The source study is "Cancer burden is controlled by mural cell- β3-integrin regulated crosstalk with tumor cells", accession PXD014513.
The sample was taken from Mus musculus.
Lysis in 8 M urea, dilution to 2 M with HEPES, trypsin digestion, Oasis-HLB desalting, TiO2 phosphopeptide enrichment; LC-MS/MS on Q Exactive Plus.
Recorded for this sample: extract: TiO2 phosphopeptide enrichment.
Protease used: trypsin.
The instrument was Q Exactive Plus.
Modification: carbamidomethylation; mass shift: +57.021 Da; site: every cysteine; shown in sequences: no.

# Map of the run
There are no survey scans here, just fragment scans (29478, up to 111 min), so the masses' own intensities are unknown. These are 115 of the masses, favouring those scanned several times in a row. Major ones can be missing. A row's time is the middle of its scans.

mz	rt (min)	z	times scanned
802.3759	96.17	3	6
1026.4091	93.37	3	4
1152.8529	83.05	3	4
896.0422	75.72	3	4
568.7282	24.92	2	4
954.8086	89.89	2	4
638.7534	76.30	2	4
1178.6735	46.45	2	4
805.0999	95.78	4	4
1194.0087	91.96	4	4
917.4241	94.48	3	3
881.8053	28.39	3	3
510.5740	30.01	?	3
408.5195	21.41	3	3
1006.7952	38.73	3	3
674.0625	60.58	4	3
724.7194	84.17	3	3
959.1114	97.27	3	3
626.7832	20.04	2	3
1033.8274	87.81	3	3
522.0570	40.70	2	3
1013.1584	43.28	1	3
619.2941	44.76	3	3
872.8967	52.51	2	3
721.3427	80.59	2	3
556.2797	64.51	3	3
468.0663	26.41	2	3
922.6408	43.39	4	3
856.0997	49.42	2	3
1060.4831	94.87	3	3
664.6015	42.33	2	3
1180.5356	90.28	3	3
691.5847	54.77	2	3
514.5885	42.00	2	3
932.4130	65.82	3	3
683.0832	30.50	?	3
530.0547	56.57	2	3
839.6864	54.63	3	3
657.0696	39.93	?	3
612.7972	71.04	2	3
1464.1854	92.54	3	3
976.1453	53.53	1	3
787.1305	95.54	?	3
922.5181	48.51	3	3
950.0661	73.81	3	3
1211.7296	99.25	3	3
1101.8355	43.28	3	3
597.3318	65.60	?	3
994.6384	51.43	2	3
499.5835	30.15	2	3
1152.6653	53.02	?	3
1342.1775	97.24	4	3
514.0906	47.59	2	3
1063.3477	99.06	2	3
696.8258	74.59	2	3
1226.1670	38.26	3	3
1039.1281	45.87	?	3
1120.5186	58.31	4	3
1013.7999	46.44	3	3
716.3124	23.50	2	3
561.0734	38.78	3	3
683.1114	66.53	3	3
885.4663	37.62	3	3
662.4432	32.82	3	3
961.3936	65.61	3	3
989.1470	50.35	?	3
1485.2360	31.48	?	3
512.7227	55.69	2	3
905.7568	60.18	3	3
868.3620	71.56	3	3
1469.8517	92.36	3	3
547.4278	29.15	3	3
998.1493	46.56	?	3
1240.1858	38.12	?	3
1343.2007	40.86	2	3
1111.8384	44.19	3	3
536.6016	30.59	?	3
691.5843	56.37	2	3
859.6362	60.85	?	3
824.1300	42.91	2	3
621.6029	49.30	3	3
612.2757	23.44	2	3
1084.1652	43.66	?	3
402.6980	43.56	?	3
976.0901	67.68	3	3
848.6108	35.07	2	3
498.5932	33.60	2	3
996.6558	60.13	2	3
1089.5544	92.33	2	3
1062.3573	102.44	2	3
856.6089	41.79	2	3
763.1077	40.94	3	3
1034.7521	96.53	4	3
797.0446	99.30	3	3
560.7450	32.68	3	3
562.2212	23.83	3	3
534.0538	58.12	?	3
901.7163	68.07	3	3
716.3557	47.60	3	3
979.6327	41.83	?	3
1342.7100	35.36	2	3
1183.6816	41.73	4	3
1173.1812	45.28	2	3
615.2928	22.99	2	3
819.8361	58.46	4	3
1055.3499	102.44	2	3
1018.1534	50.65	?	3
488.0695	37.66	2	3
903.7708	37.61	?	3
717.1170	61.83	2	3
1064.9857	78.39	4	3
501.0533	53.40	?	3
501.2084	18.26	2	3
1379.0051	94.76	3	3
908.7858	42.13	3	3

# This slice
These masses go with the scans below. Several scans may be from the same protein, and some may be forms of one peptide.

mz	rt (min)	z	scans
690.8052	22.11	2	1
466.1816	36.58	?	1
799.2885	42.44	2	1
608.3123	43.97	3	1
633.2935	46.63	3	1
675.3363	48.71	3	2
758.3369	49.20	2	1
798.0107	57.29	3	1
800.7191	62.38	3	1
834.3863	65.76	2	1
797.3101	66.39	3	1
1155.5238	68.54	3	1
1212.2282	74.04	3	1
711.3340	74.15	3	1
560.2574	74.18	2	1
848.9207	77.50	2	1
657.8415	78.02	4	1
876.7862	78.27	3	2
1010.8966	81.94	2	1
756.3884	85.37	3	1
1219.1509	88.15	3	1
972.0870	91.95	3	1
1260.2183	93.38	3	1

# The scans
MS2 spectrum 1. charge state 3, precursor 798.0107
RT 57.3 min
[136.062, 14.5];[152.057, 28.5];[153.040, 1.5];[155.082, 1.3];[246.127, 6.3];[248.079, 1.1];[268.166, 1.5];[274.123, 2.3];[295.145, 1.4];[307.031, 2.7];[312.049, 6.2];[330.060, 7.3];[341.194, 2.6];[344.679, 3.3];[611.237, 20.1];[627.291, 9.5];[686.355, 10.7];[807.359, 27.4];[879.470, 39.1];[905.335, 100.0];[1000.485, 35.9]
Proposed peptides: {"[Gln->pyro-Glu]-QGGRCS[Phospho]PVPGLSSS[Phospho]PSGSPLHGK": "45%", "[Gln->pyro-Glu]-QGGRCS[Phospho]PVPGLSS[Phospho]SPSGSPLHGK": "5%", "[Gln->pyro-Glu]-QGGRCS[Phospho]PVPGLS[Phospho]SSPSGSPLHGK": "5%"}
Too few site-determining ions to place the modification firmly.
From: BCAS3 microtubule associated cell migration factor (Bcas3, Q8CCN5), if the peptide is right
Assigned peaks for the first candidate: 905.335 (b8), 879.470 (y9), 807.359 (b8-H3PO4), 611.237 (b6-H3PO4), 341.194 (y3), 268.166 (PGL internal), 155.082 (PG internal)

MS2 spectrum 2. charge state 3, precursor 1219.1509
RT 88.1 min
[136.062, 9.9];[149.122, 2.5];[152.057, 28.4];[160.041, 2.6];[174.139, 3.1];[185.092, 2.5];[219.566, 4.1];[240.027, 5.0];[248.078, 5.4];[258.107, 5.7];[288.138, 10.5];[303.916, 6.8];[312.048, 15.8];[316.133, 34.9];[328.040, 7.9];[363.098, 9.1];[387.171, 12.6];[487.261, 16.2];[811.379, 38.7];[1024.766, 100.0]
Proposed peptides: unidentified

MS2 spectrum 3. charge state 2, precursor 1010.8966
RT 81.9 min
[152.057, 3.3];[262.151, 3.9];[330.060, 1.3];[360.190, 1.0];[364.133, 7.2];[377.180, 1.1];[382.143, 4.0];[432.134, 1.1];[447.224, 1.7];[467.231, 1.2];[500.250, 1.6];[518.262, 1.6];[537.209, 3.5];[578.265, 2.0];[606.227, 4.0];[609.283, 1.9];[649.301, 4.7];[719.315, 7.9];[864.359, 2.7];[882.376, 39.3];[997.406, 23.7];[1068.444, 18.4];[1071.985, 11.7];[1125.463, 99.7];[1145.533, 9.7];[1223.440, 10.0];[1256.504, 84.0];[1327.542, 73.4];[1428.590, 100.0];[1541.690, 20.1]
Proposed peptides: {"MSYLTAMGADYLS[Phospho]CDSR": "99%"}
From: Tight junction protein 2 (Tjp2, Q9Z0U1)
Assigned peaks: 1428.590 (y13-H3PO4), 1125.463 (y10-H3PO4), 1256.504 (y11-H3PO4), 1327.542 (y12-H3PO4), 882.376 (y7-H3PO4), 997.406 (y8-H3PO4), 1068.444 (y9-H3PO4), 1223.440 (y10), 719.315 (y6-H3PO4), 364.133 (b3-H2O), 649.301 (b6-H2O), 382.143 (b3), 606.227 (y5-H3PO4), 262.151 (y2), 537.209 (y4), 578.265 (b5-H2O), 377.180 (y3)

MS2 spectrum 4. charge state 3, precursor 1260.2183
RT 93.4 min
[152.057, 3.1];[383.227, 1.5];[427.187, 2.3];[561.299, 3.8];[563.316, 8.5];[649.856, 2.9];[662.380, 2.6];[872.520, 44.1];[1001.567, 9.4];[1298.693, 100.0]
Proposed peptides: {"LIS[Phospho]DFEDTDGEGGAYTDNELEEPAEEPLVSSITR": "25%", "LISDFEDTDGEGGAY[Phospho]TDNELEEPAEEPLVSSITR": "20%", "LISDFEDT[Phospho]DGEGGAYTDNELEEPAEEPLVSSITR": "10%", "LISDFEDTDGEGGAYT[Phospho]DNELEEPAEEPLVSSITR": "10%"}
Too few site-determining ions to place the modification firmly.
From: Tight junction protein 2 (Tjp2, Q9Z0U1), if the peptide is right
Assigned peaks for the first candidate: 1298.693 (y12), 872.520 (y8), 1001.567 (y9), 563.316 (y5), 649.856 (y12++), 662.380 (y6)

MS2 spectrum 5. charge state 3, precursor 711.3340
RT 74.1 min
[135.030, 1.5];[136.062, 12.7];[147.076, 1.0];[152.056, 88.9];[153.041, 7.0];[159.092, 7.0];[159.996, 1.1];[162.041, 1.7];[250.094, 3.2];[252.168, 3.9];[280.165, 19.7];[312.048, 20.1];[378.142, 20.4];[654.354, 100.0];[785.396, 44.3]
Proposed peptides: {"S[Phospho]PLLGPVSSGWGEMPSVHSK": "60%"}
From: Trinucleotide repeat-containing gene 6C protein (Tnrc6c, Q3UHC0), if the peptide is right
Assigned peaks: 654.354 (y6), 785.396 (y7), 378.142 (b3), 280.165 (b3-H3PO4), 159.092 (imm(W))

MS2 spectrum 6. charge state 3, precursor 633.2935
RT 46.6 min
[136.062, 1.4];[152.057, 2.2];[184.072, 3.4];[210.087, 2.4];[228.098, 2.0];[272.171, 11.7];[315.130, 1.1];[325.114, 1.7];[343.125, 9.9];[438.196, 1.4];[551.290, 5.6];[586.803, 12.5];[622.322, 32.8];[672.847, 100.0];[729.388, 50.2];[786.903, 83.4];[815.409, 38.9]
Proposed peptides: {"S[Phospho]TGDITAAGVTEASREPR": "65%", "ST[Phospho]GDITAAGVTEASREPR": "25%"}
Too few site-determining ions to place the modification firmly.
From: Tight junction protein 2 (Tjp2, Q9Z0U1)
Assigned peaks for the first candidate: 672.847 (y13++), 786.903 (y15++), 729.388 (y14++), 815.409 (y16++), 622.322 (y12++), 586.803 (y11++), 272.171 (y2), 343.125 (b4-H3PO4), 551.290 (y10++), 228.098 (b3-H3PO4)

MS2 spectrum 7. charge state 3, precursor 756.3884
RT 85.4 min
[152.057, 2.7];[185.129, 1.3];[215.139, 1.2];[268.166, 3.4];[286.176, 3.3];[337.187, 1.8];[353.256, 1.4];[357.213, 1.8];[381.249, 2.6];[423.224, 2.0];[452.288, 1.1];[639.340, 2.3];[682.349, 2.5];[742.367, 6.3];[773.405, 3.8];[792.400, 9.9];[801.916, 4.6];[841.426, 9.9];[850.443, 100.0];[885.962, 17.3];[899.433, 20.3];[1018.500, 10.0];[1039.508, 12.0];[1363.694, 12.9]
Proposed peptides: {"ALTLAPGLS[Phospho]PARPLFGSDFEK": "90%"}
From: Interferon regulatory factor 2-binding protein 1 (Irf2bp1, Q8R3Y8)
Assigned peaks: 850.443 (y16-H3PO4++), 899.433 (y16++), 885.962 (y17-H3PO4++), 1363.694 (y12), 1039.508 (y9), 801.916 (y15-H3PO4++), 773.405 (y14-H3PO4++), 268.166 (b3-H2O), 286.176 (b3), 381.249 (b4-H2O), 682.349 (y12++), 423.224 (y3), 185.129 (b2), 215.139 (LT internal), 452.288 (b5-H2O)

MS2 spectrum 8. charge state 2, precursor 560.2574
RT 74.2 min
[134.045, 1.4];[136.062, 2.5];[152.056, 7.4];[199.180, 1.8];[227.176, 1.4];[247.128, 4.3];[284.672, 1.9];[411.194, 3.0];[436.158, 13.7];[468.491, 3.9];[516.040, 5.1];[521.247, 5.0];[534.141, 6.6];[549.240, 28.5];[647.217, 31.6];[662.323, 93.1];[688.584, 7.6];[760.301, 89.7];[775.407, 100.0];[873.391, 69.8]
Proposed peptides: {"S[Phospho]NDHLILID": "99%"}
From: Mucolipin-2 (Mcoln2, Q8K595)
Assigned peaks: 775.407 (b7-H3PO4), 662.323 (b6-H3PO4), 760.301 (b6), 873.391 (b7), 647.217 (b5), 549.240 (b5-H3PO4), 436.158 (b4-H3PO4), 247.128 (y2), 199.180 (LI-CO internal), 227.176 (LI internal), 134.045 (y1)

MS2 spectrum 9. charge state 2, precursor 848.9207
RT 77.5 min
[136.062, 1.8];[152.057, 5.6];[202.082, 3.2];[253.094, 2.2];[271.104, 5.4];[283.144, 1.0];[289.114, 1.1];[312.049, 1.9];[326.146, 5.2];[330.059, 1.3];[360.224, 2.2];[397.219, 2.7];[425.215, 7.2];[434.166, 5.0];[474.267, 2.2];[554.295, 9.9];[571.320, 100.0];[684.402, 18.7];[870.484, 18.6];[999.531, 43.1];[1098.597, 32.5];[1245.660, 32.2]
Proposed peptides: {"NSSYFVEWIPNNVK": "99%"}
From: Tubulin beta-5 chain (Tubb5, P99024) (or a close relative)
Assigned peaks: 571.320 (y5), 999.531 (y8), 1098.597 (y9), 1245.660 (y10), 684.402 (y6), 870.484 (y7), 554.295 (y5-NH3), 425.215 (PNNV internal), 271.104 (b3-H2O), 326.146 (PNN internal), 434.166 (b4-H2O), 202.082 (b2), 360.224 (y3), 474.267 (y4), 289.114 (b3)

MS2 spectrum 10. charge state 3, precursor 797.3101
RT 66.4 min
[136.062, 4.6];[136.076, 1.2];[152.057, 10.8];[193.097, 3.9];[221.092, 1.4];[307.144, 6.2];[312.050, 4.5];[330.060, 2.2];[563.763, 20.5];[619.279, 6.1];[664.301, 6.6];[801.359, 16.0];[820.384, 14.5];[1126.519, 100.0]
Proposed peptides: {"GYTS[Phospho]EDDTWEPEVHLEDCK": "40%", "GYT[Phospho]SEDDTWEPEVHLEDCK": "20%", "GYTSEDDT[Phospho]WEPEVHLEDCK": "20%", "GY[Phospho]TSEDDTWEPEVHLEDCK": "10%"}
Too few site-determining ions to place the modification firmly.
From: M-phase phosphoprotein 8 (Mphosph8, Q3TYA6)
Assigned peaks for the first candidate: 1126.519 (y9), 563.763 (y9++), 801.359 (y6), 664.301 (y5), 307.144 (y2), 619.279 (y10-H2O++), 193.097 (a2), 221.092 (b2), 136.076 (imm(Y))

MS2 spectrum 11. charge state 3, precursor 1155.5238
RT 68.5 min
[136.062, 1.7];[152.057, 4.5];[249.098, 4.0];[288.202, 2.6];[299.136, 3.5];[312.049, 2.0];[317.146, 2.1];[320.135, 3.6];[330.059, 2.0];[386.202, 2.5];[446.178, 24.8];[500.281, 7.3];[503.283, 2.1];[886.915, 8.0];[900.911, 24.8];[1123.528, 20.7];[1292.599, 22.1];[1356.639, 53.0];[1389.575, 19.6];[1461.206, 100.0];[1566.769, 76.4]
Proposed peptides: {"[Gln->pyro-Glu]-QHAGS[Phospho]PPTDMRPAPTSGFPISDYTTTNAVEQK": "60%"}
From: Multiple PDZ domain protein (Mpdz, Q8VBX6), if the peptide is right
Assigned peaks: 1461.206 (y27++), 1566.769 (y14), 1356.639 (y12), 446.178 (b5-H3PO4), 900.911 (b18-H3PO4++), 152.057 (b3-NH3++), 249.098 (b2), 320.135 (b3), 299.136 (TTN-H2O internal), 386.202 (y3-H2O), 503.283 (y4), 317.146 (TTN internal)

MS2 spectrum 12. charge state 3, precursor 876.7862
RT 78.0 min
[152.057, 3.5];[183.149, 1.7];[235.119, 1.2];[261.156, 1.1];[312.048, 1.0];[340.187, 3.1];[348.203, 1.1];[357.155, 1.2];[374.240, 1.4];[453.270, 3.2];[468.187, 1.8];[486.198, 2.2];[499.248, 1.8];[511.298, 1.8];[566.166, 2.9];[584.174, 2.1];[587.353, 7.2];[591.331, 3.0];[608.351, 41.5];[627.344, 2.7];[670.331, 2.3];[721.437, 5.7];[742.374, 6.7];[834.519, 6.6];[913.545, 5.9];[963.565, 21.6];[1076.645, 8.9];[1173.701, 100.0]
Proposed peptides: {"QGS[Phospho]FTIDKPSSNIPIELIPHINK": "55%", "QGSFT[Phospho]IDKPSSNIPIELIPHINK": "15%", "QGSFTIDKPSS[Phospho]NIPIELIPHINK": "10%", "QGSFTIDKPS[Phospho]SNIPIELIPHINK": "10%"}
Too few site-determining ions to place the modification firmly.
From: Centrosomal protein of 170 kDa (Cep170, Q6A065)
Assigned peaks for the first candidate: 1173.701 (y10), 608.351 (y5), 963.565 (y8), 1076.645 (y9), 587.353 (y10++), 834.519 (y7), 721.437 (y6), 453.270 (IPIE internal), 340.187 (PIE internal), 591.331 (y5-NH3), 584.174 (b5-NH3), 499.248 (PSSNI internal), 511.298 (y4), 374.240 (y3), 235.119 (PH internal), 261.156 (y2), 348.203 (IPH internal)

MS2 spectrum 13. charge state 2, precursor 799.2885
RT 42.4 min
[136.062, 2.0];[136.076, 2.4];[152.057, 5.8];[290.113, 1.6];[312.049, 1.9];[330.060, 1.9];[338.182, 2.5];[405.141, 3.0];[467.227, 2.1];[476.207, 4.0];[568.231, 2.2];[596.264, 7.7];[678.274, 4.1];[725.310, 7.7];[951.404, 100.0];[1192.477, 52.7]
Proposed peptides: {"GSYGS[Phospho]DPEEEEYR": "99%"}
From: Tight junction protein 2 (Tjp2, Q9Z0U1)
Assigned peaks: 951.404 (y7), 1192.477 (y10-H3PO4), 596.264 (y4), 725.310 (y5), 678.274 (y11-H3PO4++), 476.207 (y7++), 338.182 (y2), 136.076 (imm(Y)), 568.231 (y9-H3PO4++), 467.227 (y3), 290.113 (b3-H2O)

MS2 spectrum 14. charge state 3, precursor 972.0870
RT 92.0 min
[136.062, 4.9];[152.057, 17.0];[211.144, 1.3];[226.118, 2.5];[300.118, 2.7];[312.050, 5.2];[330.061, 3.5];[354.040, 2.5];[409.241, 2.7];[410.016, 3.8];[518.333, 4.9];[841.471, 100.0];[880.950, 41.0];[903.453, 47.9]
Proposed peptides: no peptide assigned

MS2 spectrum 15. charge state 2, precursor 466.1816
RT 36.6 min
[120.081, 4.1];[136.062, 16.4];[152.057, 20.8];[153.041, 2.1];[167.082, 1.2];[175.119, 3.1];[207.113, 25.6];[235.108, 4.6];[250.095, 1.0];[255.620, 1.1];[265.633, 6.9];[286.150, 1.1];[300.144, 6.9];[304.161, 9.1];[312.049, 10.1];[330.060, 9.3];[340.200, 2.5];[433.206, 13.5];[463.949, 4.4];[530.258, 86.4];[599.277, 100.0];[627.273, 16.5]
Proposed peptides: {"SFS[Phospho]PEER": "99%"}
From: Tight junction protein 2 (Tjp2, Q9Z0U1)
Assigned peaks: 599.277 (y5-H3PO4), 530.258 (y4), 207.113 (a2), 433.206 (y3), 304.161 (y2), 300.144 (y5-H3PO4++), 265.633 (y4++), 235.108 (b2), 120.081 (imm(F)), 175.119 (y1), 286.150 (y2-H2O)

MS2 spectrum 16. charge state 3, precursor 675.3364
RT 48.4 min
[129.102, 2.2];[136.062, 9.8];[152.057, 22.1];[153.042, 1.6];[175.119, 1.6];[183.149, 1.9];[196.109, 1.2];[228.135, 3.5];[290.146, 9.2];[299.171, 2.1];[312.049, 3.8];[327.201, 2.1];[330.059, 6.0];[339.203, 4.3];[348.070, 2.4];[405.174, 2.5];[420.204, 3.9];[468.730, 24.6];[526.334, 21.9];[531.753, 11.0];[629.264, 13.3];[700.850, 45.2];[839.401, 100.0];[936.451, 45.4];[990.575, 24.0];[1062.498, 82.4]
Proposed peptides: {"KVQVAPLQGS[Phospho]PPLSHDDR": "90%"}
From: Tight junction protein 2 (Tjp2, Q9Z0U1)
Assigned peaks: 839.401 (y7), 1062.498 (y10-H3PO4), 936.451 (y8), 700.850 (y13-H3PO4++), 468.730 (y8++), 990.575 (b10-H3PO4), 526.334 (b5), 629.264 (y5), 531.753 (y10-H3PO4++), 290.146 (y2), 339.203 (b3-NH3), 420.204 (y7++), 228.135 (VQ internal), 405.174 (y3), 299.171 (QVA internal), 327.201 (VQV internal), 175.119 (y1)

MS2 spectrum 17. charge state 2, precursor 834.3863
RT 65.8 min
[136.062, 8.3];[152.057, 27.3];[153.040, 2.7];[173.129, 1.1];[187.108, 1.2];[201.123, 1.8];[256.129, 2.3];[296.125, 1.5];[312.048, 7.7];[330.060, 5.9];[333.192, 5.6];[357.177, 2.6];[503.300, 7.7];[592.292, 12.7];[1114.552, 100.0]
Proposed peptides: {"VSSLS[Phospho]PEQEQGLWK": "80%", "VSS[Phospho]LSPEQEQGLWK": "10%"}
Too few site-determining ions to place the modification firmly.
From: Protein FAM76B (Fam76b, Q80XP8)
Assigned peaks for the first candidate: 1114.552 (y9), 592.292 (y10-H3PO4++), 503.300 (y4), 333.192 (y2), 256.129 (b3-H2O), 201.123 (SL internal), 187.108 (b2), 173.129 (SL-CO internal)

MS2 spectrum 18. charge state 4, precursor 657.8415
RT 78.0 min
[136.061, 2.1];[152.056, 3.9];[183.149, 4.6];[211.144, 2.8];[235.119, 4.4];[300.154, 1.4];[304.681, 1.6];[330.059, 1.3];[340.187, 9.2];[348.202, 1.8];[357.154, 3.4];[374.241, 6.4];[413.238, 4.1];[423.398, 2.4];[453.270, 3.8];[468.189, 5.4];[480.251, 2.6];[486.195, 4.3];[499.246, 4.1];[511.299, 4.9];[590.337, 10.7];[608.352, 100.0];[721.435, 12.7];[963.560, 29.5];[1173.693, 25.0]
Proposed peptides: {"QGSFTIDKPSS[Phospho]NIPIELIPHINK": "30%", "QGSFTIDKPS[Phospho]SNIPIELIPHINK": "25%", "QGS[Phospho]FTIDKPSSNIPIELIPHINK": "20%", "QGSFT[Phospho]IDKPSSNIPIELIPHINK": "10%"}
Too few site-determining ions to place the modification firmly.
From: Centrosomal protein of 170 kDa (Cep170, Q6A065)
Assigned peaks for the first candidate: 608.352 (y5), 963.560 (y8), 1173.693 (y10), 721.435 (y6), 340.187 (PIE internal), 374.241 (y3), 511.299 (y4), 183.149 (IP-CO internal), 235.119 (PH internal), 453.270 (IPIE internal), 211.144 (IP internal), 348.202 (IPH internal), 304.681 (y5++)

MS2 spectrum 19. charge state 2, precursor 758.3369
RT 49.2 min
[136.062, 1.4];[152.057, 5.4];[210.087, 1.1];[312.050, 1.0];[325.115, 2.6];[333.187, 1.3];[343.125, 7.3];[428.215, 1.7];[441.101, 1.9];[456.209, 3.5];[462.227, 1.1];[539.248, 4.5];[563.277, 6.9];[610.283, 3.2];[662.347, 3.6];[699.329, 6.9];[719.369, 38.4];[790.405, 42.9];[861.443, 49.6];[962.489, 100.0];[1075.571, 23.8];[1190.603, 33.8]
Proposed peptides: {"S[Phospho]TGDITAAGVTEASR": "80%", "ST[Phospho]GDITAAGVTEASR": "20%"}
Too few site-determining ions to place the modification firmly.
From: Tight junction protein 2 (Tjp2, Q9Z0U1)
Assigned peaks for the first candidate: 962.489 (y10), 861.443 (y9), 790.405 (y8), 719.369 (y7), 1190.603 (y12), 1075.571 (y11), 343.125 (b4-H3PO4), 563.277 (y5), 699.329 (b8-H3PO4), 662.347 (y6), 456.209 (b5-H3PO4), 441.101 (b4), 333.187 (y3), 462.227 (y4)

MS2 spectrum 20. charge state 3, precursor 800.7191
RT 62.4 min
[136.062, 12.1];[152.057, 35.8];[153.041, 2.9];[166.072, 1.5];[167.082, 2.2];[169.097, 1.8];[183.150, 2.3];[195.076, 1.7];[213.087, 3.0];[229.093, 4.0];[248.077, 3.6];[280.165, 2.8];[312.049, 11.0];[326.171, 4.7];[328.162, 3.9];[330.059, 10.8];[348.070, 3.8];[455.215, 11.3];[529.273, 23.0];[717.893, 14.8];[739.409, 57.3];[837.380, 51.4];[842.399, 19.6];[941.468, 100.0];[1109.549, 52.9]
Proposed peptides: {"KDNSQTPAVPAPDLEPIPS[Phospho]TSR": "25%", "KDNSQTPAVPAPDLEPIPSTS[Phospho]R": "20%", "KDNSQTPAVPAPDLEPIPST[Phospho]SR": "10%"}
Too few site-determining ions to place the modification firmly.
From: Multiple PDZ domain protein (Mpdz, Q8VBX6), if the peptide is right
Assigned peaks for the first candidate: 941.468 (b9), 739.409 (y7-H3PO4), 1109.549 (b11), 837.380 (y7), 529.273 (y5-H3PO4), 842.399 (b8), 455.215 (PDLE internal), 326.171 (PDL internal), 213.087 (PD internal), 169.097 (PA internal)

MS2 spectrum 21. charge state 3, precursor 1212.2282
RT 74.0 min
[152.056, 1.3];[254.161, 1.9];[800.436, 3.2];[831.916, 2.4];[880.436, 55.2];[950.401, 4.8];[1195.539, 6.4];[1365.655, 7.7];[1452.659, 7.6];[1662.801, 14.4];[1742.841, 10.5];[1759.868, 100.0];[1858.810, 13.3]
Proposed peptides: {"RPS[Phospho]QSSQVSESSLSSFTPPLSGINTSESLESNSK": "15%", "RPSQSS[Phospho]QVSESSLSSFTPPLSGINTSESLESNSK": "15%", "RPSQS[Phospho]SQVSESSLSSFTPPLSGINTSESLESNSK": "15%"}
Too few site-determining ions to place the modification firmly.
From: Multiple PDZ domain protein (Mpdz, Q8VBX6), if the peptide is right
Assigned peaks for the first candidate: 1759.868 (y17), 880.436 (y17++), 1662.801 (y16), 1858.810 (b17-NH3), 1742.841 (y17-NH3), 1365.655 (y13), 1452.659 (y14), 1195.539 (y11), 950.401 (b8), 831.916 (y16++), 254.161 (b2)

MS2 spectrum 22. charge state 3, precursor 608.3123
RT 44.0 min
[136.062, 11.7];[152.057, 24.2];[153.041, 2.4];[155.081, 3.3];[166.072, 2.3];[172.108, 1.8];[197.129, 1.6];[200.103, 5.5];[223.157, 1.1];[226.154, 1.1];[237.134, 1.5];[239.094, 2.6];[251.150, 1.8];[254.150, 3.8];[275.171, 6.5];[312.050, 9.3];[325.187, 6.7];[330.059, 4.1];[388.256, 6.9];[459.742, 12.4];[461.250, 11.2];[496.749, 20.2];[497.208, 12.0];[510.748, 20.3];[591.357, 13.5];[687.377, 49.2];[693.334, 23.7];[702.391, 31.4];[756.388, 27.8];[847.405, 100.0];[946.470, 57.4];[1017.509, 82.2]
Proposed peptides: {"EIVHIQAGQCGNQIGAK": "45%", "EIVHLQAGQCGNQIGAK": "45%"}
The sequence fits with Ile and with Leu.
From: Tubulin beta-5 chain (Tubb5, P99024) (or a close relative)
Assigned peaks for the first candidate: 847.405 (y8), 687.377 (y7), 702.391 (b6-H2O), 461.250 (b4-H2O), 388.256 (y4), 275.171 (y3)

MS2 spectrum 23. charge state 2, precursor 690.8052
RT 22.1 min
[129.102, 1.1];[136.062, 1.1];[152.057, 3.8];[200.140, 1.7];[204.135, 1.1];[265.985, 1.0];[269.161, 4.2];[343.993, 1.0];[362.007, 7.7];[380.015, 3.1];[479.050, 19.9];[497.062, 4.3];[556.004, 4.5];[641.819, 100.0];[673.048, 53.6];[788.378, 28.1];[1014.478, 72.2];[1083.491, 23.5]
Proposed peptides: {"KAS[Phospho]PEPEGETAGK": "90%"}
From: Interferon regulatory factor 2-binding protein 1 (Irf2bp1, Q8R3Y8)
Assigned peaks: 641.819 (precursor-H3PO4++), 1014.478 (y10), 788.378 (y8), 1083.491 (y11-H3PO4), 269.161 (b3-H3PO4), 200.140 (b2), 129.102 (y1-H2O), 204.135 (y2)

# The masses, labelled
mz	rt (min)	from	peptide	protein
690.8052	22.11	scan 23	KAS[Phospho]PEPEGETAGK	Irf2bp1
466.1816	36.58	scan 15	SFS[Phospho]PEER	Tjp2
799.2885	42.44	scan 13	GSYGS[Phospho]DPEEEEYR	Tjp2
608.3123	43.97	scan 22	EIVHIQAGQCGNQIGAK (I or L uncertain)	Tubb5 (or a close relative)
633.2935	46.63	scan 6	S[Phospho]TGDITAAGVTEASREPR (site uncertain)	Tjp2
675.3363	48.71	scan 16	KVQVAPLQGS[Phospho]PPLSHDDR	Tjp2
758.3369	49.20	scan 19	S[Phospho]TGDITAAGVTEASR (site uncertain)	Tjp2
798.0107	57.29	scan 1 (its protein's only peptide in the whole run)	[Gln->pyro-Glu]-QGGRCS[Phospho]PVPGLSSS[Phospho]PSGSPLHGK (only a guess)	Bcas3, if the peptide is right (rests on one peptide)
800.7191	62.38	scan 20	KDNSQTPAVPAPDLEPIPS[Phospho]TSR (only a guess)	Mpdz, if the peptide is right
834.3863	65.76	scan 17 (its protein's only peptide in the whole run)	VSSLS[Phospho]PEQEQGLWK (site uncertain)	Fam76b (rests on one peptide)
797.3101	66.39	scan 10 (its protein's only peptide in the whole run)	GYTS[Phospho]EDDTWEPEVHLEDCK (site uncertain)	Mphosph8 (rests on one peptide)
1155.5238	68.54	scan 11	[Gln->pyro-Glu]-QHAGS[Phospho]PPTDMRPAPTSGFPISDYTTTNAVEQK (uncertain)	Mpdz, if the peptide is right
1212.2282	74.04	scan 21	RPS[Phospho]QSSQVSESSLSSFTPPLSGINTSESLESNSK (only a guess)	Mpdz, if the peptide is right
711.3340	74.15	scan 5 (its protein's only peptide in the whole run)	S[Phospho]PLLGPVSSGWGEMPSVHSK (uncertain)	Tnrc6c, if the peptide is right (rests on one peptide)
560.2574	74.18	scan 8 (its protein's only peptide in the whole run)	S[Phospho]NDHLILID	Mcoln2 (rests on one peptide)
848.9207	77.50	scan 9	NSSYFVEWIPNNVK	Tubb5 (or a close relative)
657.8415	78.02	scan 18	QGSFTIDKPSS[Phospho]NIPIELIPHINK (site uncertain)	Cep170
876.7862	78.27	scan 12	QGS[Phospho]FTIDKPSSNIPIELIPHINK (site uncertain)	Cep170
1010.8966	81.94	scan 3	MSYLTAMGADYLS[Phospho]CDSR	Tjp2
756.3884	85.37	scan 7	ALTLAPGLS[Phospho]PARPLFGSDFEK	Irf2bp1
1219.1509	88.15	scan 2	unlabelled	-
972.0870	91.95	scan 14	unlabelled	-
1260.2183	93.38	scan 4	LIS[Phospho]DFEDTDGEGGAYTDNELEEPAEEPLVSSITR (only a guess)	Tjp2, if the peptide is right

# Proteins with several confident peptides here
- Scans 3, 6, 13, 15, 16 and 19: 6 peptides of Tight junction protein 2 (Tjp2, Q9Z0U1). These scans cover residues 98-115, 393-399, 441-458, 883-899 and 1132-1144 of its 1167 residues. Scan 4 may belong here too.
- Scans 7 and 23: 2 peptides of Interferon regulatory factor 2-binding protein 1 (Irf2bp1, Q8R3Y8). These scans cover residues 178-198 and 382-394 of its 584 residues.
- Scans 9 and 22: 2 peptides of Tubulin beta-5 chain (Tubb5, P99024). These scans cover residues 3-19 and 337-350 of its 444 residues. Each could also come from a close relative.